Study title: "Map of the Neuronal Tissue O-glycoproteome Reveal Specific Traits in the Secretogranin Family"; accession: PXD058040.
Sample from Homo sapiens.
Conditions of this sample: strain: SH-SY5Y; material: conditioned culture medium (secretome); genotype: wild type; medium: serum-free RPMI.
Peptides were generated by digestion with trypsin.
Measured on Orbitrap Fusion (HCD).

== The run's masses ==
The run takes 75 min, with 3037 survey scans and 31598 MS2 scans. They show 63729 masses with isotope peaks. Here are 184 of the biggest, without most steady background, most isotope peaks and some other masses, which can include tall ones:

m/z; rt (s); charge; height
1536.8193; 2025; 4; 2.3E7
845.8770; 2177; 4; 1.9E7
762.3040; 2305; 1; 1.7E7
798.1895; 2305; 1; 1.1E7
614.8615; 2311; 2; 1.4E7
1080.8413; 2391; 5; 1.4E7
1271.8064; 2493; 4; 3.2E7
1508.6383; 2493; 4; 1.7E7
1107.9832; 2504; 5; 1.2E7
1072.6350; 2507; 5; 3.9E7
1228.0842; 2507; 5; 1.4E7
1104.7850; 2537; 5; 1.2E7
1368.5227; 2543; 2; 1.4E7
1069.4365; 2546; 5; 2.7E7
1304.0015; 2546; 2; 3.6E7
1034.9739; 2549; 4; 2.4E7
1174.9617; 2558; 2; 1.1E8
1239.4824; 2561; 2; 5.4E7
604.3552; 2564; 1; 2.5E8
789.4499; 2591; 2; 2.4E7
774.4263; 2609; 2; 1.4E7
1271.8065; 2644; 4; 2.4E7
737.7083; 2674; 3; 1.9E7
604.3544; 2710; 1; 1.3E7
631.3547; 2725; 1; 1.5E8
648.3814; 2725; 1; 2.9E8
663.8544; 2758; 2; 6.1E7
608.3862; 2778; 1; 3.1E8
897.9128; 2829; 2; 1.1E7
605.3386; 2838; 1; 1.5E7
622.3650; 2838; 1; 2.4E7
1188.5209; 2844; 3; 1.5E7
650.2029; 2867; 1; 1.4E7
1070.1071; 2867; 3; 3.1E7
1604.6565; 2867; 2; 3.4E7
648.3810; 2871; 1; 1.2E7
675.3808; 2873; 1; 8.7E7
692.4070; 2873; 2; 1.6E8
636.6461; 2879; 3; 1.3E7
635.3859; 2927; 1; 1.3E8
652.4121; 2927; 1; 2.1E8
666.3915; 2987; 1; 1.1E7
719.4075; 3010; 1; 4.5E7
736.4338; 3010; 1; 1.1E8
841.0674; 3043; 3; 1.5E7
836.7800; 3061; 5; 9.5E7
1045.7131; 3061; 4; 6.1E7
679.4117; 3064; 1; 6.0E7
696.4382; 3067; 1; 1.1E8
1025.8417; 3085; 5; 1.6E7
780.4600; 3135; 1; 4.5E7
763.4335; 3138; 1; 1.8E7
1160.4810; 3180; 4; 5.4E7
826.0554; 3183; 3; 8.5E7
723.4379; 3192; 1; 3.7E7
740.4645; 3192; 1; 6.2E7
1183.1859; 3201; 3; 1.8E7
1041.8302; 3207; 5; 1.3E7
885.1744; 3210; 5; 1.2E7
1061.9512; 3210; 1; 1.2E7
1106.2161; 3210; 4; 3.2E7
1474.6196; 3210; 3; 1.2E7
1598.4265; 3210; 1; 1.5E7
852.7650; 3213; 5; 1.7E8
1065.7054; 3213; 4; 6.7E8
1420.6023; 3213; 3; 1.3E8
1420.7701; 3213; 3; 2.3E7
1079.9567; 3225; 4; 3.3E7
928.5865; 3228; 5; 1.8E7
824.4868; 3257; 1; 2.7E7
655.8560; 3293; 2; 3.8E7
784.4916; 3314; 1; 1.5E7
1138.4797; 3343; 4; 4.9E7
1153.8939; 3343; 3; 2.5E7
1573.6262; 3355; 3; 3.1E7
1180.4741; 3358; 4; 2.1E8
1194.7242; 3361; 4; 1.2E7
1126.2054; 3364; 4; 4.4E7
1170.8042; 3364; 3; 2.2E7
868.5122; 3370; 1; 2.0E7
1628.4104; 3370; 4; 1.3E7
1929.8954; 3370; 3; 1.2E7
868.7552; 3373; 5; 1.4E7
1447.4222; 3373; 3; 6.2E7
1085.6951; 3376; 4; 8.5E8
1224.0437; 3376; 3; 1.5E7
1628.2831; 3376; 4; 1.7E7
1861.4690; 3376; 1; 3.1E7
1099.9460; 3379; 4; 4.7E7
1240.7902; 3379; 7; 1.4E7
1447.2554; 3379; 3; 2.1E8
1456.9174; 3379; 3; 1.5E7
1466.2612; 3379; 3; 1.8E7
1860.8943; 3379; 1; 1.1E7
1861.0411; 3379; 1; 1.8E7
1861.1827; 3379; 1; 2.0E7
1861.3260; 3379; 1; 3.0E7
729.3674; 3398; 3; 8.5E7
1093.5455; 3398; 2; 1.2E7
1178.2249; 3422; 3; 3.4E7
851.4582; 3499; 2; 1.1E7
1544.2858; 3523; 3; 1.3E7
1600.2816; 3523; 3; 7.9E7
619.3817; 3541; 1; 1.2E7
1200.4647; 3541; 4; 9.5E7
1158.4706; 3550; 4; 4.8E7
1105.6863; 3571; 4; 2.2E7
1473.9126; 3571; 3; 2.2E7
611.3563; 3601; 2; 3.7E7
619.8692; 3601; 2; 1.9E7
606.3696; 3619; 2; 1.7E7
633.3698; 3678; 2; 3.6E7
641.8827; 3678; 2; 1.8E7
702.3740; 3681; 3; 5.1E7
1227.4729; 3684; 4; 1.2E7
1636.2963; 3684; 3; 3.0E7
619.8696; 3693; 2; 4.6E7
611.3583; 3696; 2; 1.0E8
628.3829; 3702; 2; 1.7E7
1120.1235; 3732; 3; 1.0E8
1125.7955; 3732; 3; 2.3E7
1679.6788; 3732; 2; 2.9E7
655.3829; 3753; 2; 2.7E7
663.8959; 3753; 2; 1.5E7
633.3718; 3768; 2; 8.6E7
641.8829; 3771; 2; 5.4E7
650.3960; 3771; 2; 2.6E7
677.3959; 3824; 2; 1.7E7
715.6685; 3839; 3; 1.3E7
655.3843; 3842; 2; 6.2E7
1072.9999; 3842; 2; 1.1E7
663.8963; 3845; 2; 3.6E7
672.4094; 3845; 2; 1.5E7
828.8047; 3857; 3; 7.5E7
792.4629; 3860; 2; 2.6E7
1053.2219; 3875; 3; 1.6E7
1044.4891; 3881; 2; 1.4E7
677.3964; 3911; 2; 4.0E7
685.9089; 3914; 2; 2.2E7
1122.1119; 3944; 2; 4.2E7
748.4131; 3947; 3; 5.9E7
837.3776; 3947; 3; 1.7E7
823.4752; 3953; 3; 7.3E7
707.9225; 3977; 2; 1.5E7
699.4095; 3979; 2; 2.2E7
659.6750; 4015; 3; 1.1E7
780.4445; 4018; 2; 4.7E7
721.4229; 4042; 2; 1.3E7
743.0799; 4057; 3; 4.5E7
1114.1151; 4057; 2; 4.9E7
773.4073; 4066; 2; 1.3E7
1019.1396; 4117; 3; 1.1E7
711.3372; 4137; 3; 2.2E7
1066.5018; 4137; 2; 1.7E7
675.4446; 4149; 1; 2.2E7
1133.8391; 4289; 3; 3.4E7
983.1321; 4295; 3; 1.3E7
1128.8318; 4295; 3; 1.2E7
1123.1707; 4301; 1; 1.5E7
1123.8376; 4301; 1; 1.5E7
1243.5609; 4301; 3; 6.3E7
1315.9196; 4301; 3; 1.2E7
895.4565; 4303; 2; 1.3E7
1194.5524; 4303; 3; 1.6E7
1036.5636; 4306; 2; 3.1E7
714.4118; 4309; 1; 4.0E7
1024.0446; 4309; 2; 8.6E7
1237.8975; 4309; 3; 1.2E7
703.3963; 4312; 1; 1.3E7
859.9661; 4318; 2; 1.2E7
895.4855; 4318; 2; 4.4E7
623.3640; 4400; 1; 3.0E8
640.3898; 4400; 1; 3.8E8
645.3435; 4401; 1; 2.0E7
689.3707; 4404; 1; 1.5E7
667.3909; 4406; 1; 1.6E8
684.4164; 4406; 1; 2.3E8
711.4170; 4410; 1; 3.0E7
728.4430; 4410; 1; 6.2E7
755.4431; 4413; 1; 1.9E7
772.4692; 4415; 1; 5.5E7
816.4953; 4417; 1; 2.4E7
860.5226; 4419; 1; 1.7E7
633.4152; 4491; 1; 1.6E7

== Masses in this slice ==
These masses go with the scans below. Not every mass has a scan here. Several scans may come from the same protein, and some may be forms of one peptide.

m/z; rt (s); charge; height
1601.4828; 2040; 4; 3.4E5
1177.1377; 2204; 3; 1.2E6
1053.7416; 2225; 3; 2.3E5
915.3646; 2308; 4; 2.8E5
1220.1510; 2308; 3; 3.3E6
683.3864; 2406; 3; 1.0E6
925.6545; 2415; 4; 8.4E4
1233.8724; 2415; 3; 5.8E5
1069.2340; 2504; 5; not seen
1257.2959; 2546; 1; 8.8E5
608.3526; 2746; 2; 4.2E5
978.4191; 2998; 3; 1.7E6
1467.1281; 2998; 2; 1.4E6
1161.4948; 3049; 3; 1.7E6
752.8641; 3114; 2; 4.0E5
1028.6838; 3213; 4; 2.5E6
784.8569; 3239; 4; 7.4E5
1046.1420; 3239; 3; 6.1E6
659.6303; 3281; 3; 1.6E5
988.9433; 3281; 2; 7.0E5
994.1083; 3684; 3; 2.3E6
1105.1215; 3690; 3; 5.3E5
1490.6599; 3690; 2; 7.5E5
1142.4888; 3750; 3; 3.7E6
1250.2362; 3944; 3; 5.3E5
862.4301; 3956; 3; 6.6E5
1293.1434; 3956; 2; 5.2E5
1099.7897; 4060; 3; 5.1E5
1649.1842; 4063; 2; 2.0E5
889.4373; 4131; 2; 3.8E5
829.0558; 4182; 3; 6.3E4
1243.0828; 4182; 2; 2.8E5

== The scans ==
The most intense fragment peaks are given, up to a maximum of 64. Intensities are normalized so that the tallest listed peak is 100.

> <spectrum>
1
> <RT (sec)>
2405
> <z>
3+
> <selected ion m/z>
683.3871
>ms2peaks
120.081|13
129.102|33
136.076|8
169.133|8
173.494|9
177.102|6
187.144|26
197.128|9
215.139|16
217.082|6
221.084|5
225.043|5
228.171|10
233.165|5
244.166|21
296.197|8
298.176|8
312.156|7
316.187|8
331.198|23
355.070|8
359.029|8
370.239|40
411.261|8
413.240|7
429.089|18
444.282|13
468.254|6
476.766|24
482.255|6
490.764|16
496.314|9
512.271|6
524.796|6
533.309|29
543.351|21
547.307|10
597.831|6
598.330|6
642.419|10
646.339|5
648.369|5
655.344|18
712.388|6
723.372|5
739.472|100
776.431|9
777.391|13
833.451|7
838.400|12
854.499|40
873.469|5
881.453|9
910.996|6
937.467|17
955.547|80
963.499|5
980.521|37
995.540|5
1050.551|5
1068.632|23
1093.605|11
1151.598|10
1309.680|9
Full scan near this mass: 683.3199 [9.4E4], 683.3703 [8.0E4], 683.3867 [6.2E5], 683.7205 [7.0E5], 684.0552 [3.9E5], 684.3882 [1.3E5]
Ions assigned: 244.166 = y2; 331.198 = y3; 444.282 = y4; 543.351 = y5; 642.419 = y6; 739.472 = y7; 370.239 = y7^2+; 854.499 = y8; 955.547 = y9; 1068.632 = y10; 910.996 = y16^2+; 228.171 = b2; 648.369 = b5; 776.431 = b6; 833.451 = b7; 980.521 = b8; 490.764 = b8^2+; 1093.605 = b9; 547.307 = b9^2+; 597.831 = b10^2+; 1309.680 = b11; 655.344 = b11^2+; 129.102 = y1-H2O; 963.499 = b8-NH3; 482.255 = b8-NH3^2+; 646.339 = b11-H2O^2+; 169.133 = internal PV-CO; 187.144 = internal IT-CO; 197.128 = internal PV; 215.139 = internal IT; 217.082 = internal TD; 296.197 = internal PVV; 298.176 = internal LSP; 312.156 = internal DPV; 496.314 = internal PVVLS; 120.081 = imm F; 136.076 = imm Y; 598.330 = b10^2+ M+1
Putative IDs:
1) VKKYEQGFITDPVVLSPK (99%)

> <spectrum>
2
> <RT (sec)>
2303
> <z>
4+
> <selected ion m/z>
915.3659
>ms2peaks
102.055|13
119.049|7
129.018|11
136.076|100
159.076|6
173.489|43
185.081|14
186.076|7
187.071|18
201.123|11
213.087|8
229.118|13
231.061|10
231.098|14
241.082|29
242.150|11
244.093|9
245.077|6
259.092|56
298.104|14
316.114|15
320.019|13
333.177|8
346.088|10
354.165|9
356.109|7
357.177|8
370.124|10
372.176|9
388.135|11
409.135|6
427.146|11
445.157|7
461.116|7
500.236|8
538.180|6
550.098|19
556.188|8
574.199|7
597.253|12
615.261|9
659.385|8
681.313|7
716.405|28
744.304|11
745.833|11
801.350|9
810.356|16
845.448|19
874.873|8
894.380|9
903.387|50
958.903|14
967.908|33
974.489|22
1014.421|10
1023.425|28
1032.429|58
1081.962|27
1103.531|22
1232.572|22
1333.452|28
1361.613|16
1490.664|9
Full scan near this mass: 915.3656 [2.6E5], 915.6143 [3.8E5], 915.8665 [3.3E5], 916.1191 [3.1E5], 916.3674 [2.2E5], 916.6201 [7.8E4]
Ions assigned: 333.177 = y3; 659.385 = y6; 716.405 = y7; 845.448 = y8; 974.489 = y9; 1103.531 = y10; 1232.572 = y11; 1361.613 = y12; 681.313 = y12^2+; 1490.664 = y13; 745.833 = y13^2+; 810.356 = y14^2+; 874.873 = y15^2+; 903.387 = y16^2+; 967.908 = y17^2+; 1032.429 = y18^2+; 1081.962 = y19^2+; 259.092 = b2; 372.176 = b3; 500.236 = b4; 615.261 = b5; 744.304 = b6; 1333.452 = b11; 801.350 = y14-H2O^2+; 894.380 = y16-H2O^2+; 958.903 = y17-H2O^2+; 1023.425 = y18-H2O^2+; 241.082 = b2-H2O; 354.165 = b3-H2O; 597.253 = b5-H2O; 102.055 = a1; 231.098 = a2; 159.076 = internal EG-CO; 187.071 = internal EG; 201.123 = internal VE-CO; 229.118 = internal VE; 231.061 = internal DD; 242.150 = internal IQ; 244.093 = internal QD; 245.077 = internal DE; 298.104 = internal EEG-H2O; 316.114 = internal EEG; 346.088 = internal DDD; 357.177 = internal IQD; 370.124 = internal EEE-H2O; 388.135 = internal EEE; 445.157 = internal EEGE; 461.116 = internal DDDD; 136.076 = imm Y
Putative IDs:
1) EEIQDEEDDDDYVEEGEEEEEEEEGGLRGEK (99%)

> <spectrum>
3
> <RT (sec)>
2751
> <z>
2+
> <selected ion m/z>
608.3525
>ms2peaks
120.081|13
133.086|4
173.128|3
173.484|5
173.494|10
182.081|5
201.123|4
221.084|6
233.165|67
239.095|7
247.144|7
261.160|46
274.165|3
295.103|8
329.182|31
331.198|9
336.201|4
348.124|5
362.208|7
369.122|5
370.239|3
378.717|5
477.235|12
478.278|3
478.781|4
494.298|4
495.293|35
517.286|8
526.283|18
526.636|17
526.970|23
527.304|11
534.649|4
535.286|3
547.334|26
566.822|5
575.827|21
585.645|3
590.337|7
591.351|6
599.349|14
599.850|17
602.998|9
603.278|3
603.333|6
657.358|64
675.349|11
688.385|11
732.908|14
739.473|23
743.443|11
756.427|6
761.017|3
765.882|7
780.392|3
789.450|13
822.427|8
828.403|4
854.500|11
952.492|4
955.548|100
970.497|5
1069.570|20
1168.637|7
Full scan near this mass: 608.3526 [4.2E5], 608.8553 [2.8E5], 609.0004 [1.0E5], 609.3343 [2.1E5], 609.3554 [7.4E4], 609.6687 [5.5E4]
Ions assigned: -
Putative IDs: unknown

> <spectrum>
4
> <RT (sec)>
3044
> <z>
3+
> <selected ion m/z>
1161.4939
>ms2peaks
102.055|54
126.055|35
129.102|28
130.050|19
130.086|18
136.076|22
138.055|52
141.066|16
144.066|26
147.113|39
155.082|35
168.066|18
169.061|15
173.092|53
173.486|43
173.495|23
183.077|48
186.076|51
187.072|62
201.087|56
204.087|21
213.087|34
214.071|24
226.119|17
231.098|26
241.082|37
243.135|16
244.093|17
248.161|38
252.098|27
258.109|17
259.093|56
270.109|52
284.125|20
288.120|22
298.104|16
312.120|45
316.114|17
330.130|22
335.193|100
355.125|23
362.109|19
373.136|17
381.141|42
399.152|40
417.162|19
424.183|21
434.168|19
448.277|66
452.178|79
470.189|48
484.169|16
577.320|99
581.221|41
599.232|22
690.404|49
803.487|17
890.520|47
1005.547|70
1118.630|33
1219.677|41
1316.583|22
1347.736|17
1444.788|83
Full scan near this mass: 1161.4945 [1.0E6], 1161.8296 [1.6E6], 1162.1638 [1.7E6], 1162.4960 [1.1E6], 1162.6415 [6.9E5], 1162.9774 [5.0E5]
Ions assigned: 147.113 = y1; 248.161 = y2; 335.193 = y3; 448.277 = y4; 577.320 = y5; 690.404 = y6; 803.487 = y7; 890.520 = y8; 1005.547 = y9; 1118.630 = y10; 1219.677 = y11; 1347.736 = y12; 1444.788 = y13; 201.087 = b2; 330.130 = b3; 129.102 = y1-H2O; 130.086 = y1-NH3; 183.077 = b2-H2O; 312.120 = b3-H2O; 470.189 = b5-H2O; 599.232 = b6-H2O; 102.055 = a1; 173.092 = a2; 169.061 = internal EG-H2O; 187.072 = internal EG; 213.087 = internal DP; 226.119 = internal PQ; 231.098 = internal TE; 241.082 = internal EE-H2O; 243.135 = internal IE; 244.093 = internal E(+57.02)G; 258.109 = internal AEG; 259.093 = internal EE; 270.109 = internal EGT-H2O; 288.120 = internal EGT; 298.104 = internal EE(+57.02)-H2O; 316.114 = internal EE(+57.02); 355.125 = internal EE(+57.02)G-H2O; 373.136 = internal EE(+57.02)G; 399.152 = internal TEE(+57.02)-H2O; 417.162 = internal TEE(+57.02)
Putative IDs:
1) EAEGTEE(+57.02)GGEEEDDEEMDPQTIDSLIELSTK (5%)
2) EAEGTEEGGE(+57.02)EEDDEEMDPQTIDSLIELSTK (5%)
3) EAEGTEEGGEE(+57.02)EDDEEMDPQTIDSLIELSTK (5%)
4) EAEGTEEGGEEE(+57.02)DDEEMDPQTIDSLIELSTK (5%)

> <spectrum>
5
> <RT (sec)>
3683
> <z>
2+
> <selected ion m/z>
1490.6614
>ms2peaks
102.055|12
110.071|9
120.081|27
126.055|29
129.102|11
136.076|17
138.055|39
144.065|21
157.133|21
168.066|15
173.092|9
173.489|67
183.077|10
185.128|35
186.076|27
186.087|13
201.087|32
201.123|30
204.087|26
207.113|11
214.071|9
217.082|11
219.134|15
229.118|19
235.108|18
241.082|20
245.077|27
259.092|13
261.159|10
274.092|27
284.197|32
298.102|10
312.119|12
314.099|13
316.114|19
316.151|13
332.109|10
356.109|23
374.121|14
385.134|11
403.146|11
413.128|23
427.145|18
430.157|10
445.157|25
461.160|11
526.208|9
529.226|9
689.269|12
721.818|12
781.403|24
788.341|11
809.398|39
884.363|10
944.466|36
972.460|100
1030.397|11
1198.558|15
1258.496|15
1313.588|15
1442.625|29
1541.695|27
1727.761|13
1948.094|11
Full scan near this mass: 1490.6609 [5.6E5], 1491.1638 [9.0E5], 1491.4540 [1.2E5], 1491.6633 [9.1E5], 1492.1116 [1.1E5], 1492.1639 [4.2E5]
Ions assigned: 219.134 = y2; 185.128 = b2; 284.197 = b3; 809.398 = b7; 972.460 = b8; 1198.558 = b10; 1313.588 = b11; 1442.625 = b12; 1541.695 = b13; 201.123 = y2-H2O; 157.133 = a2; 781.403 = a7; 944.466 = a8; 298.102 = internal DEA-H2O; 314.099 = internal ESD-H2O; 316.114 = internal DEA; 316.151 = internal SDI; 332.109 = internal ESD; 356.109 = internal EDE-H2O; 374.121 = internal EDE; 403.146 = internal AESD; 430.157 = internal GQED; 445.157 = internal EDEA; 461.160 = internal C(+57.02)HY; 526.208 = internal LDC(+57.02)H; 102.055 = imm E; 110.071 = imm H; 120.081 = imm F; 136.076 = imm Y
Putative IDs:
1) ALVLDC(+57.02)HYPEDEVGQEDEAESDIFSI (90%)

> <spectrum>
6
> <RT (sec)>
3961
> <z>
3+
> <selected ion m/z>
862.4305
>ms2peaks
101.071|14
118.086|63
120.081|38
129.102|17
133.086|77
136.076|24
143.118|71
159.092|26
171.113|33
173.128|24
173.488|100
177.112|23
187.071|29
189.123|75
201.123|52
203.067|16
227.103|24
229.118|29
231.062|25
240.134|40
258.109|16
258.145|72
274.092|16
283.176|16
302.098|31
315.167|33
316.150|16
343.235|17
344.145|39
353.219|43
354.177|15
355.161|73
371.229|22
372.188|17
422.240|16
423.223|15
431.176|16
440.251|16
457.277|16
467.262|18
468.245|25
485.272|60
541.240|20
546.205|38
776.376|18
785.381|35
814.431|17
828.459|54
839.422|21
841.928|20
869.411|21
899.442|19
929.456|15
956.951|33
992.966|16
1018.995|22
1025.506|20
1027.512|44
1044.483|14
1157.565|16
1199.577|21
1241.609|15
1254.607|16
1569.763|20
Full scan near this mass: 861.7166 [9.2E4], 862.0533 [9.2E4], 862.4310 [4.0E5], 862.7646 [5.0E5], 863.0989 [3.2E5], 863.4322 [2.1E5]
Ions assigned: 118.086 = y1; 189.123 = y2; 171.113 = b2; 258.145 = b3; 371.229 = b4; 485.272 = b5; 839.422 = b8; 1025.506 = b9; 1027.512 = b18^2+; 929.456 = y16-NH3^2+; 1199.577 = y21-NH3^2+; 240.134 = b3-H2O; 353.219 = b4-H2O; 467.262 = b5-H2O; 468.245 = b5-NH3; 1018.995 = b18-NH3^2+; 143.118 = a2; 343.235 = a4; 457.277 = a5; 302.098 = internal DDA; 315.167 = internal SLN; 316.150 = internal ISD; 344.145 = internal DID; 355.161 = internal PEQ; 431.176 = internal SDID; 541.240 = internal PEQW; 101.071 = imm Q; 159.092 = imm W
Putative IDs:
1) GISLNPEQWSQLKEQISDIDDAV (90%)

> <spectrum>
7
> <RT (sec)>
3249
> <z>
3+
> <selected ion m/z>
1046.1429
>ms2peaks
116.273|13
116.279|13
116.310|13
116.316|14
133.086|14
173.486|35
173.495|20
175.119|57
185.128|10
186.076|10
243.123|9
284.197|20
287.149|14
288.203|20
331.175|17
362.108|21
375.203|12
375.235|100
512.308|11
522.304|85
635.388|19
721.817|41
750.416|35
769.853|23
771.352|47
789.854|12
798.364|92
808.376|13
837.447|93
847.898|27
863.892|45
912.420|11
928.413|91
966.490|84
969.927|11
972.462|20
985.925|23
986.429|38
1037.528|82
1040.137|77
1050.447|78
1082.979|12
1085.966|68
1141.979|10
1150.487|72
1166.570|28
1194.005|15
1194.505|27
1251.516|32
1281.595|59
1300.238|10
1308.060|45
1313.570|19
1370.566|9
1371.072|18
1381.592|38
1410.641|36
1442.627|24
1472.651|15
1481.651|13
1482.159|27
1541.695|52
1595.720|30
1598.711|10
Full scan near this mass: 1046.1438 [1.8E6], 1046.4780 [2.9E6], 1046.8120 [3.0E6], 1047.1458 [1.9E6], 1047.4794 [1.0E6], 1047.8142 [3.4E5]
Relative to scan 5, this peptide measures about 156.10 Da heavier. Shared peaks include that scan's b2, b3, b8, b12 and b13. Moved by the same mass: scan 5's y2 to 375.235 (y3 here).
Ions assigned: 175.119 = y1; 288.203 = y2; 375.235 = y3; 522.304 = y4; 635.388 = y5; 750.416 = y6; 837.447 = y7; 966.490 = y8; 1037.528 = y9; 1166.570 = y10; 1281.595 = y11; 1410.641 = y12; 769.853 = y13^2+; 1595.720 = y14; 798.364 = y14^2+; 847.898 = y15^2+; 912.420 = y16^2+; 969.927 = y17^2+; 1082.979 = y19^2+; 1370.566 = y23^2+; 185.128 = b2; 284.197 = b3; 512.308 = b5; 972.462 = b8; 1442.627 = b12; 721.817 = b12^2+; 1541.695 = b13; 771.352 = b13^2+; 1598.711 = b14; 863.892 = b15^2+; 928.413 = b16^2+; 985.925 = b17^2+; 1050.447 = b18^2+; 1085.966 = b19^2+; 1150.487 = b20^2+; 1194.005 = b21^2+; 1251.516 = b22^2+; 1308.060 = b23^2+; 1381.592 = b24^2+; 1481.651 = b26^2+; 789.854 = y14-NH3^2+; 1141.979 = b20-NH3^2+; 1472.651 = b26-H2O^2+; 1040.137 = p-H2O^3+; 986.429 = b17^2+ M+1; 1194.505 = b21^2+ M+1; 1371.072 = y23^2+ M+1; 1482.159 = b26^2+ M+1
Putative IDs:
1) ALVLDC(+57.02)HYPEDEVGQEDEAESDIFSIR (99%)

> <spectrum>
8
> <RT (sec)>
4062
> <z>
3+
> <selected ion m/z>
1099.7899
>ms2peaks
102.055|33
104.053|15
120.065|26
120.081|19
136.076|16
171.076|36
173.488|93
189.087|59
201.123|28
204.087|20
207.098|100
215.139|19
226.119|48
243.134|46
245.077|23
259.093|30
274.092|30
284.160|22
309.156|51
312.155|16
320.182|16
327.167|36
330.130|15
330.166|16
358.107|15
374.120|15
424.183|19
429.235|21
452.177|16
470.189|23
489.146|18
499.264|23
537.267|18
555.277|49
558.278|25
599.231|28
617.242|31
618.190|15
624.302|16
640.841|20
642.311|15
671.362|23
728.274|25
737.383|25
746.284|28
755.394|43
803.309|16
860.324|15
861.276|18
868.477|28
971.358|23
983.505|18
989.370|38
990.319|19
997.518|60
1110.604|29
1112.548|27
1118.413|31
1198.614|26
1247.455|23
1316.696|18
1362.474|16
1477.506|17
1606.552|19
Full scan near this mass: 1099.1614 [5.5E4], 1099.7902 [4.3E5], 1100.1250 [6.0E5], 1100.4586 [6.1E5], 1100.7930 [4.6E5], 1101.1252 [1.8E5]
Ions assigned: 120.065 = y1; 207.098 = y2; 320.182 = y3; 1316.696 = y12; 330.130 = b3; 617.242 = b6; 746.284 = b7; 803.309 = b8; 860.324 = b9; 989.370 = b10; 1118.413 = b11; 1247.455 = b12; 1362.474 = b13; 1477.506 = b14; 1606.552 = b15; 189.087 = y2-H2O; 470.189 = b5-H2O; 599.231 = b6-H2O; 728.274 = b7-H2O; 971.358 = b10-H2O; 102.055 = a1; 309.156 = internal PQT-H2O; 312.155 = internal TID-H2O; 327.167 = internal PQT; 330.166 = internal TID; 374.120 = internal EED; 429.235 = internal IDSL; 489.146 = internal EEDD; 555.277 = internal PQTID; 642.311 = internal PQTIDS; 104.053 = imm M
Putative IDs:
1) EAEGTEEGGEEEDDEEMDPQTIDSLIELST (99%)

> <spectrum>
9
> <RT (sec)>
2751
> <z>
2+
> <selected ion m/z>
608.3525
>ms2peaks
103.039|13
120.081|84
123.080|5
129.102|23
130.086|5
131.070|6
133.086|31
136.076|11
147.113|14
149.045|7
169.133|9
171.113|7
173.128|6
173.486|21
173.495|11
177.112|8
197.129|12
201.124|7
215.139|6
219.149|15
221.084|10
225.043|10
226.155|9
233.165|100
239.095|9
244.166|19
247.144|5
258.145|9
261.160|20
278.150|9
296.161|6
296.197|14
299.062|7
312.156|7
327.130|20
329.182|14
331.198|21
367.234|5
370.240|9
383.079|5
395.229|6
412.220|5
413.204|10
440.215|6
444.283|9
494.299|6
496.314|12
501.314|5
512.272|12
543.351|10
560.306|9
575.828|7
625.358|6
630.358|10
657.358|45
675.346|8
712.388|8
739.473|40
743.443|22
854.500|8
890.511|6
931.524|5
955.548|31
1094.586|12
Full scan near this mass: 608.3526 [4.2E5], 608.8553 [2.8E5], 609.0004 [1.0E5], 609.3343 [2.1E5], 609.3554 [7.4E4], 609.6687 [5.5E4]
Relative to scan 1, this peptide measures about 832.45 Da lighter. Recurring here: scan 1's y2, y3, y4, y5, y7, y7^2+, y8 and y9. Moved by the same mass: that scan's b9 to 261.160 (b2 here).
Ions assigned: 147.113 = y1; 244.166 = y2; 331.198 = y3; 444.283 = y4; 543.351 = y5; 739.473 = y7; 370.240 = y7^2+; 854.500 = y8; 955.548 = y9; 261.160 = b2; 129.102 = y1-H2O; 130.086 = y1-NH3; 226.155 = y2-H2O; 233.165 = a2; 169.133 = internal PV-CO; 173.128 = internal LS-CO; 197.129 = internal PV; 201.124 = internal LS; 215.139 = internal IT; 296.197 = internal PVV; 312.156 = internal DPV; 413.204 = internal TDPV; 496.314 = internal PVVLS; 120.081 = imm F
Putative IDs:
1) FITDPVVLSPK (99%)

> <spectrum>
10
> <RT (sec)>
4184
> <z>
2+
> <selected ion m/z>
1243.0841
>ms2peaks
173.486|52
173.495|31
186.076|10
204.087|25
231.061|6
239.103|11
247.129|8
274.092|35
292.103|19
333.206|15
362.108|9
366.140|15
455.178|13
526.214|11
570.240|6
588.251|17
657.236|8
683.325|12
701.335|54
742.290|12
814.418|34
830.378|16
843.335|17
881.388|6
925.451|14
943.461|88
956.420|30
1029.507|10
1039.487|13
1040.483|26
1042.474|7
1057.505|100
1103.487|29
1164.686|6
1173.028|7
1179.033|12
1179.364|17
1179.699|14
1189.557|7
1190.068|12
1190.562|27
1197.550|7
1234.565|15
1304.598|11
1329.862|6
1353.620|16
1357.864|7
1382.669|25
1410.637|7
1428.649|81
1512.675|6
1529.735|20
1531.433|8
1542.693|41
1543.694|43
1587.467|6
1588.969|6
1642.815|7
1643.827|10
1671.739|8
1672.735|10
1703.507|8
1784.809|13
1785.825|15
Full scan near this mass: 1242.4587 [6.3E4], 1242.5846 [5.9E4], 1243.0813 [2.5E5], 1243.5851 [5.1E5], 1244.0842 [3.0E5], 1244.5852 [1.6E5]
Ions assigned: 239.103 = y2; 455.178 = y4; 526.214 = y5; 742.290 = y7; 843.335 = y8; 956.420 = y9; 1103.487 = y10; 1428.649 = y13; 1542.693 = y14; 1671.739 = y15; 1784.809 = y16; 588.251 = b5; 701.335 = b6; 814.418 = b7; 943.461 = b8; 1057.505 = b9; 1382.669 = b12; 1529.735 = b13; 1642.815 = b14; 1410.637 = y13-H2O; 570.240 = b5-H2O; 683.325 = b6-H2O; 925.451 = b8-H2O; 1039.487 = b9-H2O; 1040.483 = b9-NH3; 1029.507 = a9; 1234.565 = p-NH3^2+; 1543.694 = y14 M+1; 1643.827 = b14 M+1; 1672.735 = y15 M+1; 1785.825 = y16 M+1
Putative IDs:
1) LSEEEILENPDLFLTSEATDYG (99%)

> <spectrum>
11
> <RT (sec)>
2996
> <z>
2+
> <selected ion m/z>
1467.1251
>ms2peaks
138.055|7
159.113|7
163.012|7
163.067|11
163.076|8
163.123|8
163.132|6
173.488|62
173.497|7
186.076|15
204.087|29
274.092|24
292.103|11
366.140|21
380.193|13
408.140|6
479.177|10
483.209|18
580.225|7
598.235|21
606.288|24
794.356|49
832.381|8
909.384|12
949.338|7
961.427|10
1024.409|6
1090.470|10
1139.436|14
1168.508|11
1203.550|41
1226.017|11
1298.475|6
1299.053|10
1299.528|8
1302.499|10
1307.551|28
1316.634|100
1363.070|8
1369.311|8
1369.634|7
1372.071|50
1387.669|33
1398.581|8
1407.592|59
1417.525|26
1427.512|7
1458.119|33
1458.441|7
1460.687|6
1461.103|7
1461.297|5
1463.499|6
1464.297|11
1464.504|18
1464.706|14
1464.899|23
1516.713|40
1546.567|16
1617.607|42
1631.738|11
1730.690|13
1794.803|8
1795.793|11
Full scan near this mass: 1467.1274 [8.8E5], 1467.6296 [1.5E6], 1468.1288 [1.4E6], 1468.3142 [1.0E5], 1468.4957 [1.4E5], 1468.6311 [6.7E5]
Ions assigned: 483.209 = y4; 598.235 = y5; 794.356 = y7; 909.384 = y8; 1024.409 = y9; 1139.436 = y10; 1302.499 = y11; 1417.525 = y12; 1546.567 = y13; 1617.607 = y14; 1730.690 = y15; 380.193 = b3; 606.288 = b5; 832.381 = b7; 961.427 = b8; 1090.470 = b9; 1203.550 = b10; 1316.634 = b11; 1387.669 = b12; 1516.713 = b13; 1631.738 = b14; 1794.803 = b15; 1168.508 = b20^2+; 1226.017 = b21^2+; 1307.551 = b22^2+; 1372.071 = b23^2+; 1407.592 = b24^2+; 580.225 = y5-H2O; 1363.070 = b23-H2O^2+; 1398.581 = b24-H2O^2+; 1458.119 = p-H2O^2+; 408.140 = internal EDY; 479.177 = internal AEDY; 1795.793 = b15 M+1
Putative IDs:
1) HLEPEPEEEIIAEDYDDDPVDYEAT (99%)

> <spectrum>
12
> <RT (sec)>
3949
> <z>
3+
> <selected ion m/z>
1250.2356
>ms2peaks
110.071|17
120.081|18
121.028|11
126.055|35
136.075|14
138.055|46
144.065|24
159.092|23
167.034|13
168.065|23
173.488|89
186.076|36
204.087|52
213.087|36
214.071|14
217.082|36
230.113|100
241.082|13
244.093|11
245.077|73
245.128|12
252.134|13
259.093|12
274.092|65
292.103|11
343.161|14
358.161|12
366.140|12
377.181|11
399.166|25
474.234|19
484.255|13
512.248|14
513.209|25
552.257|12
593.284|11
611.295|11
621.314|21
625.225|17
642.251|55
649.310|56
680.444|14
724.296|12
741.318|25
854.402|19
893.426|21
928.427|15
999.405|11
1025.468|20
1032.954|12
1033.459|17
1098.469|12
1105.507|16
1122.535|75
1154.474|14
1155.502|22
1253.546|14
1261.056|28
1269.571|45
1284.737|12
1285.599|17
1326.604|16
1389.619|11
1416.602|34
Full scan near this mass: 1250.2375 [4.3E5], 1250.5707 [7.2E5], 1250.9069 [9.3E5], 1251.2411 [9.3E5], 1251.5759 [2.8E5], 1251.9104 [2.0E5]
Ions assigned: 230.113 = y2; 377.181 = y3; 474.234 = y4; 611.295 = y5; 928.427 = y8; 1122.535 = y10; 1285.599 = y11; 1269.571 = y21^2+; 245.077 = b2; 358.161 = b3; 999.405 = b8; 1098.469 = b9; 213.087 = y2-NH3; 1105.507 = y10-NH3; 1261.056 = y21-NH3^2+; 217.082 = a2; 252.134 = internal PPG; 343.161 = internal NEV; 399.166 = internal PDW; 512.248 = internal LPDW; 513.209 = internal PDWN; 552.257 = internal PGPYH; 642.251 = internal PDWNE; 649.310 = internal PPGPYH; 741.318 = internal PDWNEV; 110.071 = imm H; 120.081 = imm F; 136.075 = imm Y; 159.092 = imm W
Putative IDs:
1) DELPDWNEVLPPWDREEDEVYPPGPYHPFPN (90%)

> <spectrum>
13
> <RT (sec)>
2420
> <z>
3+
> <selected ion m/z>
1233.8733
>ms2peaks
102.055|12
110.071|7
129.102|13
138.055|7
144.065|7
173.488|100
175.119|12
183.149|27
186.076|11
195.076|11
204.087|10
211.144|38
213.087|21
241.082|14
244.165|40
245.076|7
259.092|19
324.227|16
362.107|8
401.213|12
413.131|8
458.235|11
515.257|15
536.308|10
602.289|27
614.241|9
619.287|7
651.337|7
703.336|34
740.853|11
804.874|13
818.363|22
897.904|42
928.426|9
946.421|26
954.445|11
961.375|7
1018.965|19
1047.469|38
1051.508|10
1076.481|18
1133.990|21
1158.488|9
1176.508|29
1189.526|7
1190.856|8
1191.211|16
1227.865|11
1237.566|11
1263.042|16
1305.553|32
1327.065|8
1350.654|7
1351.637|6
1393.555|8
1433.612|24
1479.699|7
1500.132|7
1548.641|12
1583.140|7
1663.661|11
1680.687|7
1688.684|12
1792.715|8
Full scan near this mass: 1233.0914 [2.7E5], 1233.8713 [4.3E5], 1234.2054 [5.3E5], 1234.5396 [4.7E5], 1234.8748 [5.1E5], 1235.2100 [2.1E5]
Ions assigned: 175.119 = y1; 401.213 = y3; 458.235 = y4; 515.257 = y5; 602.289 = y6; 703.336 = y7; 818.363 = y8; 946.421 = y9; 1047.469 = y10; 1176.508 = y11; 1305.553 = y12; 1433.612 = y14; 1548.641 = y15; 1663.661 = y16; 1792.715 = y17; 1688.684 = y31^2+; 211.144 = b2; 324.227 = b3; 536.308 = b5; 651.337 = b6; 1051.508 = b9; 1237.566 = b11; 619.287 = b11^2+; 1350.654 = b12; 1479.699 = b13; 804.874 = b14^2+; 897.904 = b16^2+; 954.445 = b17^2+; 1018.965 = b18^2+; 1076.481 = b19^2+; 1133.990 = b20^2+; 1327.065 = b24^2+; 183.149 = a2; 1227.865 = p-H2O^3+; 213.087 = internal PD; 241.082 = internal EE-H2O; 245.076 = internal ED; 259.092 = internal EE; 102.055 = imm E
Putative IDs:
1) LPLPDDREDGELEEGELEDDGAEETQDTSGGPER (99%)

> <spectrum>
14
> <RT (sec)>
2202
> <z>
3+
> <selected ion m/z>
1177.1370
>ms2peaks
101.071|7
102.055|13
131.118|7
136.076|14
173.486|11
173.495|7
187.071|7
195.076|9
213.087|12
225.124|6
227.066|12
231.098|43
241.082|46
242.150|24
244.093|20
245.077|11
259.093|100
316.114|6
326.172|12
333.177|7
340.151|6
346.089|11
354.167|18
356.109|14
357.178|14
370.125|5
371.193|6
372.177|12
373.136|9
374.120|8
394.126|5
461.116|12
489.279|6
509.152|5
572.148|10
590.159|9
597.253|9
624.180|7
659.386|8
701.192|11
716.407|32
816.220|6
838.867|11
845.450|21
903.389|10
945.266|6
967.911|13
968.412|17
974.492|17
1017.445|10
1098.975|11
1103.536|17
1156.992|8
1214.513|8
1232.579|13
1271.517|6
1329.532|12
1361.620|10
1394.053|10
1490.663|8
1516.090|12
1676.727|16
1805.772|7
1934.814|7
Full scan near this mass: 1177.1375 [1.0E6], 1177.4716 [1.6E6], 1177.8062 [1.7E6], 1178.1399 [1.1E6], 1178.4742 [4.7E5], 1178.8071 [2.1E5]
Relative to scan 2, this peptide measures about 129.05 Da lighter. Shared peaks include that scan's y8, y9, y10, y11, y12, y13, y16^2+ and y17^2+. Shifted by that mass: that scan's b4 to 371.193 (b3 here).
Ions assigned: 333.177 = y3; 489.279 = y4; 659.386 = y6; 716.407 = y7; 845.450 = y8; 974.492 = y9; 1103.536 = y10; 1232.579 = y11; 1361.620 = y12; 1490.663 = y13; 1805.772 = y16; 903.389 = y16^2+; 1934.814 = y17; 967.911 = y17^2+; 371.193 = b3; 225.124 = b2-H2O; 354.167 = b3-NH3; 597.253 = b5-H2O; 102.055 = a1; 244.093 = internal EGG; 316.114 = internal EEG; 346.089 = internal DDD; 356.109 = internal DEE-H2O; 357.178 = internal IQD; 373.136 = internal QDE; 374.120 = internal DEE; 394.126 = internal DDY; 461.116 = internal DDDD; 509.152 = internal DDDY; 101.071 = imm Q; 136.076 = imm Y; 968.412 = y17^2+ M+1
Putative IDs:
1) EIQDEEDDDDYVEEGEEEEEEEEGGLRGEK (85%)

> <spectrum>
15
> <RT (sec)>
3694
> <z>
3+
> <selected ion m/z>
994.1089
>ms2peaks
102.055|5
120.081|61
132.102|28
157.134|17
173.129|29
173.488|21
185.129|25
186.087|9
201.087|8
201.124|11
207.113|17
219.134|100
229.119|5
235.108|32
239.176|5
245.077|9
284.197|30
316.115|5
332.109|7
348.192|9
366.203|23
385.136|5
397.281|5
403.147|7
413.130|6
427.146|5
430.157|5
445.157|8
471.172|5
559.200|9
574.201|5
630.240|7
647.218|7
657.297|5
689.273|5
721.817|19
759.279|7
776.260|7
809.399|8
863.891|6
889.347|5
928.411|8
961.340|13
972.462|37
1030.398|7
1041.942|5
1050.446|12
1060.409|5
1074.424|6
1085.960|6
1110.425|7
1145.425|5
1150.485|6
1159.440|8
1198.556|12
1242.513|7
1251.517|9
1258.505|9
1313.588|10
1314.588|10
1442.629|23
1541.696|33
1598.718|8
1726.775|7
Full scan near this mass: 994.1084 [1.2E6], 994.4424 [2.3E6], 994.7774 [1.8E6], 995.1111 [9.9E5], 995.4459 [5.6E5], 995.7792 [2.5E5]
The same neutral mass as scan 5, in a different charge state and at about the same time. Shared peaks include that scan's b3, b7, b8, b10, b11, b12, b13 and y2.
Ions assigned: 132.102 = y1; 219.134 = y2; 366.203 = y3; 185.129 = b2; 284.197 = b3; 397.281 = b4; 809.399 = b7; 972.462 = b8; 1198.556 = b10; 1313.588 = b11; 657.297 = b11^2+; 1442.629 = b12; 721.817 = b12^2+; 1541.696 = b13; 1598.718 = b14; 1726.775 = b15; 863.891 = b15^2+; 928.411 = b16^2+; 1050.446 = b18^2+; 1085.960 = b19^2+; 1150.485 = b20^2+; 1251.517 = b22^2+; 201.124 = y2-H2O; 348.192 = y3-H2O; 1041.942 = b18-NH3^2+; 1242.513 = b22-H2O^2+; 157.134 = a2; 186.087 = internal GQ; 201.087 = internal EA; 207.113 = internal FS-CO; 229.119 = internal LD; 235.108 = internal FS; 245.077 = internal ED; 316.115 = internal DEA; 332.109 = internal ESD; 403.147 = internal AESD; 430.157 = internal GQED; 445.157 = internal EDEA; 471.172 = internal PEDE; 102.055 = imm E; 120.081 = imm F; 1314.588 = b11 M+1
Putative IDs:
1) ALVLDC(+57.02)HYPEDEVGQEDEAESDIFSI (99%)

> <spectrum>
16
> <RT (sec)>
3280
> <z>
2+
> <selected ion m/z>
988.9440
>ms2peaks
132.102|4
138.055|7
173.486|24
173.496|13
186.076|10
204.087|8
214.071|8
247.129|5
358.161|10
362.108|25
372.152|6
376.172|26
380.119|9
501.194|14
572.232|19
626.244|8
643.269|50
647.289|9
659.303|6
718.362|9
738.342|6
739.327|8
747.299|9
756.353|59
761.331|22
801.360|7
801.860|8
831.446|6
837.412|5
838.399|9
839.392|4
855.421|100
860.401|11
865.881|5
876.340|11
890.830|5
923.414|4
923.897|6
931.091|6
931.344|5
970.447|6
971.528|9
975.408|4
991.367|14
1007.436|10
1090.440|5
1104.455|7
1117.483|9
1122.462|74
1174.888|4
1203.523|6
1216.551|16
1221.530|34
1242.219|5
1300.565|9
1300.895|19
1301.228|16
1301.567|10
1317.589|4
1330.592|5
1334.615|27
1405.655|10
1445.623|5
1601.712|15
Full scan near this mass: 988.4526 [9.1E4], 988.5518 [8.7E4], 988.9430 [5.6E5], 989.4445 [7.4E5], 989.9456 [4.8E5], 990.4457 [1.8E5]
Ions assigned: 132.102 = y1; 247.129 = y2; 376.172 = y3; 647.289 = y6; 761.331 = y7; 860.401 = y8; 1007.436 = y9; 1122.462 = y10; 1221.530 = y11; 1334.615 = y12; 1405.655 = y13; 372.152 = b3; 501.194 = b4; 572.232 = b5; 643.269 = b6; 756.353 = b7; 855.421 = b8; 970.447 = b9; 1117.483 = b10; 1216.551 = b11; 1330.592 = b12; 1445.623 = b13; 1601.712 = b15; 358.161 = y3-H2O; 1104.455 = y10-H2O; 1203.523 = y11-H2O; 1317.589 = y12-NH3; 626.244 = b6-NH3; 738.342 = b7-H2O; 739.327 = b7-NH3; 837.412 = b8-H2O; 838.399 = b8-NH3
Putative IDs:
1) DQQEAALVDM(+15.99)VNDGVEDL (99%)

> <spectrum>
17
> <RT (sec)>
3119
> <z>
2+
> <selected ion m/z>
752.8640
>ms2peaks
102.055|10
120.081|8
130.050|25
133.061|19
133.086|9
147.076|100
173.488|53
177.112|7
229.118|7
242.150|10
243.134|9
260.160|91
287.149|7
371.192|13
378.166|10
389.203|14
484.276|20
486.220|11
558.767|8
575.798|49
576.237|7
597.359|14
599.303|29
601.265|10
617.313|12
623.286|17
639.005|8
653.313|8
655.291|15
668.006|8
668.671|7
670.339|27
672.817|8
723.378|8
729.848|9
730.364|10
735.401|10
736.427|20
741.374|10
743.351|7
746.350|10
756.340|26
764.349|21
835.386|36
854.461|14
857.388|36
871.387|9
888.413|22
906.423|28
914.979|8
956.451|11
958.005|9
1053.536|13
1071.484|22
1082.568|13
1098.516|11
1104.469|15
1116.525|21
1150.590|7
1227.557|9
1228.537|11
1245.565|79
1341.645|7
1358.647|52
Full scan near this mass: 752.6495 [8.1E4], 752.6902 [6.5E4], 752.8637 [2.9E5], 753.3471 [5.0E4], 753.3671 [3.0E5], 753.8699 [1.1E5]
Ions assigned: 147.076 = y1; 260.160 = y2; 389.203 = y3; 617.313 = y5; 764.349 = y6; 835.386 = y7; 906.423 = y8; 243.134 = b2; 486.220 = b4; 599.303 = b5; 670.339 = b6; 741.374 = b7; 888.413 = b8; 1116.525 = b10; 1245.565 = b11; 1358.647 = b12; 130.050 = y1-NH3; 242.150 = y2-H2O; 371.192 = y3-H2O; 484.276 = y4-H2O; 653.313 = b6-NH3; 871.387 = b8-NH3; 1098.516 = b10-H2O; 1227.557 = b11-H2O; 1228.537 = b11-NH3; 102.055 = a1; 229.118 = internal DL
Putative IDs:
1) ELENLAAM(+15.99)DLELQ (95%)

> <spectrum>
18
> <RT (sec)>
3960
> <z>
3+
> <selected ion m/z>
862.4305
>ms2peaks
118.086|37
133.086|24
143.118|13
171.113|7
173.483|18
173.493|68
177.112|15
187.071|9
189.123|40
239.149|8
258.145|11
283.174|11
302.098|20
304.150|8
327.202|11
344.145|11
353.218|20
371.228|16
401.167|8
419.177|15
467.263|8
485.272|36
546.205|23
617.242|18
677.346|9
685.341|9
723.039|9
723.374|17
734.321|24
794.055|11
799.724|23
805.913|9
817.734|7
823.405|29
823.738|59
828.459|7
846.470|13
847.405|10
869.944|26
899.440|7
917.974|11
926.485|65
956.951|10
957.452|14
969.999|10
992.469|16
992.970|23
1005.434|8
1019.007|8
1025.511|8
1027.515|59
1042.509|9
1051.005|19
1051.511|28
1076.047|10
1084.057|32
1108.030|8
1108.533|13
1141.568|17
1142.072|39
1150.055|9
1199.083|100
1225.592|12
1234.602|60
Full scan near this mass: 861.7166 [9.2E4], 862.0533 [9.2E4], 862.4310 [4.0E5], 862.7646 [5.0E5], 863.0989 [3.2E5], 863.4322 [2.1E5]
The same precursor as scan 6 and at about the same time. Recurring here: that scan's b2, b3, b4, b5, b9, b18^2+, y1 and y2.
Ions assigned: 118.086 = y1; 189.123 = y2; 304.150 = y3; 419.177 = y4; 734.321 = y7; 847.405 = y8; 1051.005 = y18^2+; 1108.030 = y19^2+; 171.113 = b2; 258.145 = b3; 371.228 = b4; 485.272 = b5; 1025.511 = b9; 805.913 = b14^2+; 869.944 = b15^2+; 926.485 = b16^2+; 969.999 = b17^2+; 1027.515 = b18^2+; 1084.057 = b19^2+; 1141.568 = b20^2+; 1199.083 = b21^2+; 1234.602 = b22^2+; 401.167 = y4-H2O; 957.452 = y9-H2O; 353.218 = b4-H2O; 467.263 = b5-H2O; 917.974 = b16-NH3^2+; 1019.007 = b18-NH3^2+; 1225.592 = b22-H2O^2+; 143.118 = a2; 187.071 = internal DA; 302.098 = internal DDA; 344.145 = internal DID; 1051.511 = y18^2+ M+1; 1108.533 = y19^2+ M+1; 1142.072 = b20^2+ M+1
Putative IDs:
1) GISLNPEQWSQLKEQISDIDDAV (99%)

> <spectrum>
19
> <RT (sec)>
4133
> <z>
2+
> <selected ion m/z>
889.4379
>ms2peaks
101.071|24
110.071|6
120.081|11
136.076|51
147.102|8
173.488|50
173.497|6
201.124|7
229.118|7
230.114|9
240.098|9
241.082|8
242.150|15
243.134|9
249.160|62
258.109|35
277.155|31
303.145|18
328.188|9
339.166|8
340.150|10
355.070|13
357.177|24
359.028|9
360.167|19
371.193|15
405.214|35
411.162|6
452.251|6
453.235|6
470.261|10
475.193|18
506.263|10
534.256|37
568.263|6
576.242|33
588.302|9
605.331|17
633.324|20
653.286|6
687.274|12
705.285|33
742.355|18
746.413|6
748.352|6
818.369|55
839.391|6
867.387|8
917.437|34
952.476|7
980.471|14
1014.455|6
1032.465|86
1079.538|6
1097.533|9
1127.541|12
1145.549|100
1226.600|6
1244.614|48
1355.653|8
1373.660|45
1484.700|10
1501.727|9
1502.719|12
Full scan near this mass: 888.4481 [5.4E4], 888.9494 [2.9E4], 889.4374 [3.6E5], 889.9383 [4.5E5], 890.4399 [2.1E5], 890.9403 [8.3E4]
Ions assigned: 303.145 = y2; 360.167 = y3; 475.193 = y4; 576.242 = y5; 705.285 = y6; 818.369 = y7; 917.437 = y8; 1032.465 = y9; 1145.549 = y10; 1244.614 = y11; 1373.660 = y12; 1501.727 = y13; 277.155 = b2; 405.214 = b3; 534.256 = b4; 633.324 = b5; 746.413 = b6; 687.274 = y6-H2O; 1014.455 = y9-H2O; 1127.541 = y10-H2O; 1226.600 = y11-H2O; 1355.653 = y12-H2O; 1484.700 = y13-NH3; 742.355 = y13-H2O^2+; 249.160 = a2; 506.263 = a4; 605.331 = a5; 201.124 = internal EV-CO; 229.118 = internal EV; 230.114 = internal QE-CO; 240.098 = internal QE-H2O; 242.150 = internal LQ; 243.134 = internal LE; 258.109 = internal QE; 328.188 = internal VID; 339.166 = internal QEV-H2O; 357.177 = internal QEV; 371.193 = internal LQE; 411.162 = internal TDGH; 470.261 = internal LQEV; 101.071 = imm Q; 110.071 = imm H; 120.081 = imm F; 136.076 = imm Y; 1502.719 = y13 M+1
Putative IDs:
1) YLQEVIDVLETDGHF (99%)

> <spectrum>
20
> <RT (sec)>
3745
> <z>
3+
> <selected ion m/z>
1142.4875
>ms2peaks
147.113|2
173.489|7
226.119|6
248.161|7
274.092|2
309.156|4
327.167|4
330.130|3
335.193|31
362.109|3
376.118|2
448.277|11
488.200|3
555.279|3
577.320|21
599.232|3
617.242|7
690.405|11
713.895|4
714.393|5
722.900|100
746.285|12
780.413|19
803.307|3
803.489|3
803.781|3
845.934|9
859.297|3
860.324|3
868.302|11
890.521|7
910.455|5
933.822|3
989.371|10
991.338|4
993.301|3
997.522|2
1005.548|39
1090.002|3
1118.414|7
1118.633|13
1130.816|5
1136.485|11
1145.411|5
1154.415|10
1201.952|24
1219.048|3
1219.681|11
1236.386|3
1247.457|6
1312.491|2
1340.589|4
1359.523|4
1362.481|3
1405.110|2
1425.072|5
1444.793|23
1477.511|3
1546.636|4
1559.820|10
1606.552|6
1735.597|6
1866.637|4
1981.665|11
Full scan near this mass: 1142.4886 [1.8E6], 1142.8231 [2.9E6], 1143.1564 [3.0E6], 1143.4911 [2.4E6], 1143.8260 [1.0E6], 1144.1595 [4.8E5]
Against scan 8, this peptide measures about 128.09 Da heavier. Shared peaks include that scan's b8, b9, b10, b11, b12, b13, b14 and b15. Moved by the same mass: that scan's y1 to 248.161 (y2 here), y2 to 335.193 (y3 here), y3 to 448.277 (y4 here), y12 to 1444.793 (y13 here).
Ions assigned: 147.113 = y1; 248.161 = y2; 335.193 = y3; 448.277 = y4; 577.320 = y5; 690.405 = y6; 803.489 = y7; 890.521 = y8; 1005.548 = y9; 1118.633 = y10; 1219.681 = y11; 1444.793 = y13; 722.900 = y13^2+; 1559.820 = y14; 780.413 = y14^2+; 845.934 = y15^2+; 910.455 = y16^2+; 1090.002 = y19^2+; 1219.048 = y21^2+; 1340.589 = y24^2+; 1405.110 = y25^2+; 330.130 = b3; 488.200 = b5; 617.242 = b6; 746.285 = b7; 803.307 = b8; 860.324 = b9; 989.371 = b10; 1118.414 = b11; 1247.457 = b12; 1362.481 = b13; 1477.511 = b14; 1606.552 = b15; 1735.597 = b16; 1866.637 = b17; 1981.665 = b18; 713.895 = y13-H2O^2+; 714.393 = y13-NH3^2+; 599.232 = b6-H2O; 1136.485 = p-H2O^3+; 226.119 = internal PQ; 309.156 = internal PQT-H2O; 327.167 = internal PQT; 376.118 = internal EMD; 555.279 = internal PQTID
Putative IDs:
1) EAEGTEEGGEEEDDEEMDPQTIDSLIELSTK (98%)

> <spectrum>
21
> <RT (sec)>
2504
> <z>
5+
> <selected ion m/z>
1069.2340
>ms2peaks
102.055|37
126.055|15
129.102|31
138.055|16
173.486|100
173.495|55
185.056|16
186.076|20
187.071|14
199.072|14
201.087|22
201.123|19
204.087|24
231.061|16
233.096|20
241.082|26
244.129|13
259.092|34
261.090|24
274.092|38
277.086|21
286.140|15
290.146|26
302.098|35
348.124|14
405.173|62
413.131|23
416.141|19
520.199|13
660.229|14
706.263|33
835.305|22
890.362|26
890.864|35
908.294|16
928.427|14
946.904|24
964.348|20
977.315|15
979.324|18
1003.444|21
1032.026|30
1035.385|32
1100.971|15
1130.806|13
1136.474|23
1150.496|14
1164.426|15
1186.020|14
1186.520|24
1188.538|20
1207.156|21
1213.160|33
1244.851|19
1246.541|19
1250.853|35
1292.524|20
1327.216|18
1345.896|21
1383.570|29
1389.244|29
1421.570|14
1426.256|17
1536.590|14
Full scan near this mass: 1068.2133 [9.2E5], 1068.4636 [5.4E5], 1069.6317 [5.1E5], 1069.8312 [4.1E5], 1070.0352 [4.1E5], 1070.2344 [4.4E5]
Ions assigned: -
Putative IDs: no peptide assigned

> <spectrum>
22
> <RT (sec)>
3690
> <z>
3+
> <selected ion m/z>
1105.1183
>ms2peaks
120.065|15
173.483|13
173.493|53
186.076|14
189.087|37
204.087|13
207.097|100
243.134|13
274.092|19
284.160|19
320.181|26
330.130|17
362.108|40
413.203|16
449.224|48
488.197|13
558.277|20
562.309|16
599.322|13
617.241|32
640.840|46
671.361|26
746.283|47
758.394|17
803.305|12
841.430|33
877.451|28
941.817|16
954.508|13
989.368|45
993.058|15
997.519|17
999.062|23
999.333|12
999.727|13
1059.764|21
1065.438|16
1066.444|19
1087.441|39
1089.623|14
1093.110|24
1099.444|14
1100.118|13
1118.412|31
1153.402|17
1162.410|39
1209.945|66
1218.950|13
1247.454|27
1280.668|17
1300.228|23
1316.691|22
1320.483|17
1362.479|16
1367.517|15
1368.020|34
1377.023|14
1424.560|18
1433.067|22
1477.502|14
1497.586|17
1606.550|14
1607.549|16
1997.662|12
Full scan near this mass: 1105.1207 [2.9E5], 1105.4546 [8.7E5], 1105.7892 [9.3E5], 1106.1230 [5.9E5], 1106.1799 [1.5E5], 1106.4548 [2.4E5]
Against scan 8, the neutral mass is about 15.99 Da heavier. Recurring here: that scan's b12, b13, b14, b15, y1, y2, y3 and y12.
Ions assigned: 120.065 = y1; 207.097 = y2; 320.181 = y3; 449.224 = y4; 562.309 = y5; 877.451 = y8; 1316.691 = y12; 330.130 = b3; 488.197 = b5; 617.241 = b6; 746.283 = b7; 803.305 = b8; 989.368 = b10; 1118.412 = b11; 1247.454 = b12; 1362.479 = b13; 1477.502 = b14; 1606.550 = b15; 1997.662 = b18; 189.087 = y2-H2O; 1099.444 = p-NH3^3+; 1607.549 = b15 M+1
Putative IDs:
1) EAEGTEEGGEEEDDEEM(+15.99)DPQTIDSLIELST (99%)

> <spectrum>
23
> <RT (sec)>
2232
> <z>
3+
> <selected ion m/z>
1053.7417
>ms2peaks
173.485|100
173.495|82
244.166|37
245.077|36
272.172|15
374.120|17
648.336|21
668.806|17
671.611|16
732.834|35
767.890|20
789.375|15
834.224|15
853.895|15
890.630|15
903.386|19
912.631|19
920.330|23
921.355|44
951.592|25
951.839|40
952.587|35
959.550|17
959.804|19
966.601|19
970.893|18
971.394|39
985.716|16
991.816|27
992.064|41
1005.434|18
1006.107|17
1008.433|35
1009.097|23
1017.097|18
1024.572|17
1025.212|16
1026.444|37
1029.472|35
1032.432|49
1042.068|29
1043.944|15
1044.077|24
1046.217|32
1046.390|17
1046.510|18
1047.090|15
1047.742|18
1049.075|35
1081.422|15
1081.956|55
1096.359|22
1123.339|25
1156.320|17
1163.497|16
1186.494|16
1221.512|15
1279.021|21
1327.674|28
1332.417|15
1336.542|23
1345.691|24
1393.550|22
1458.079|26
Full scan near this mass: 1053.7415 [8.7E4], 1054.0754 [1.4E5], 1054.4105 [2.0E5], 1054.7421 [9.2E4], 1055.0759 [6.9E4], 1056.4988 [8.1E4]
Against scan 2, this peptide measures about 499.23 Da lighter. Recurring here: scan 2's y16^2+, y18^2+ and y19^2+. Moved by the same mass: scan 2's b6 to 245.077 (b2 here), b11 to 834.224 (b7 here).
Ions assigned: 903.386 = y16^2+; 1032.432 = y18^2+; 1081.956 = y19^2+; 1163.497 = y20^2+; 1393.550 = y24^2+; 1458.079 = y25^2+; 245.077 = b2; 374.120 = b3; 834.224 = b7; 1096.359 = b9; 1047.742 = p-H2O^3+
Putative IDs:
1) DEEDDDDYVEEGEEEEEEEEGGLRGEK (60%)

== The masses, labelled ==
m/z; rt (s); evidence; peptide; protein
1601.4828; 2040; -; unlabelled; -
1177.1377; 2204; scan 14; EIQDEEDDDDYVEEGEEEEEEEEGGLRGEK; ANP32E
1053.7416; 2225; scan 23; DEEDDDDYVEEGEEEEEEEEGGLRGEK (uncertain); ANP32E, if the peptide is right
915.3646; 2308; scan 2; EEIQDEEDDDDYVEEGEEEEEEEEGGLRGEK; ANP32E
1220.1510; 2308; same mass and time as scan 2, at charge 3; EEIQDEEDDDDYVEEGEEEEEEEEGGLRGEK; ANP32E
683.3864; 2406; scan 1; VKKYEQGFITDPVVLSPK; IMPDH2
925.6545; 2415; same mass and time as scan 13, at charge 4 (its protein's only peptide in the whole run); LPLPDDREDGELEEGELEDDGAEETQDTSGGPER; ZC3H4 (rests on one peptide)
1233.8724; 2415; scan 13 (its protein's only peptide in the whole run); LPLPDDREDGELEEGELEDDGAEETQDTSGGPER; ZC3H4 (rests on one peptide)
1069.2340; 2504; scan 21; unlabelled; -
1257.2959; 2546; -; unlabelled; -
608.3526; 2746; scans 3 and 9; FITDPVVLSPK; IMPDH2
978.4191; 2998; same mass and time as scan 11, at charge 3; HLEPEPEEEIIAEDYDDDPVDYEAT; PQBP1
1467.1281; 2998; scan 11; HLEPEPEEEIIAEDYDDDPVDYEAT; PQBP1
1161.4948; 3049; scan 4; EAEGTEE(+57.02)GGEEEDDEEMDPQTIDSLIELSTK (only a guess); VGF, if the peptide is right
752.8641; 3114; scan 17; ELENLAAM(+15.99)DLELQ; CHGB
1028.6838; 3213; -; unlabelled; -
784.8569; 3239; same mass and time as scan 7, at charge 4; ALVLDC(+57.02)HYPEDEVGQEDEAESDIFSIR; C1QBP
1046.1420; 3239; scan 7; ALVLDC(+57.02)HYPEDEVGQEDEAESDIFSIR; C1QBP
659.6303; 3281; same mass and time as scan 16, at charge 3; DQQEAALVDM(+15.99)VNDGVEDL; GSTP1
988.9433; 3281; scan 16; DQQEAALVDM(+15.99)VNDGVEDL; GSTP1
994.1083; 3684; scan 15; ALVLDC(+57.02)HYPEDEVGQEDEAESDIFSI; C1QBP
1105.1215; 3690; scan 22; EAEGTEEGGEEEDDEEM(+15.99)DPQTIDSLIELST; VGF
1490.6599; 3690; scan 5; ALVLDC(+57.02)HYPEDEVGQEDEAESDIFSI; C1QBP
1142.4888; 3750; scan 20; EAEGTEEGGEEEDDEEMDPQTIDSLIELSTK; VGF
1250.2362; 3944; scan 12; DELPDWNEVLPPWDREEDEVYPPGPYHPFPN; VGF
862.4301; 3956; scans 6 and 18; GISLNPEQWSQLKEQISDIDDAV; SUB1
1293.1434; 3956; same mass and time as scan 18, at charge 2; GISLNPEQWSQLKEQISDIDDAV; SUB1
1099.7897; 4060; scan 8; EAEGTEEGGEEEDDEEMDPQTIDSLIELST; VGF
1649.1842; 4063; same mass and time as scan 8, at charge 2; EAEGTEEGGEEEDDEEMDPQTIDSLIELST; VGF
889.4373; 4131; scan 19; YLQEVIDVLETDGHF; NUCB1
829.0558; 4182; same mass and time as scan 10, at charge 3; LSEEEILENPDLFLTSEATDYG; RCN2
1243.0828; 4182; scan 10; LSEEEILENPDLFLTSEATDYG; RCN2

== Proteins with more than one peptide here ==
- Scans 1 and 9: 2 peptides of Inosine-5'-monophosphate dehydrogenase 2 (IMPDH2, P12268). These scans cover residues 107-124 of its 514 residues.
- Scans 2 and 14: 2 peptides of Acidic leucine-rich nuclear phosphoprotein 32 family member E (ANP32E, Q9BTT0). These scans cover residues 224-254 of its 268 residues. Scan 23 may belong here too.
- Scans 5, 7 and 15: 2 peptides of Complement component 1 Q subcomponent-binding protein, mitochondrial (C1QBP, Q07021). These scans cover residues 181-207 of its 282 residues.
- Scans 8, 12, 20 and 22: 3 peptides of Neurosecretory protein VGF (VGF, O15240). These scans cover residues 431-461 and 518-548 of its 615 residues. Scan 4 may belong here too.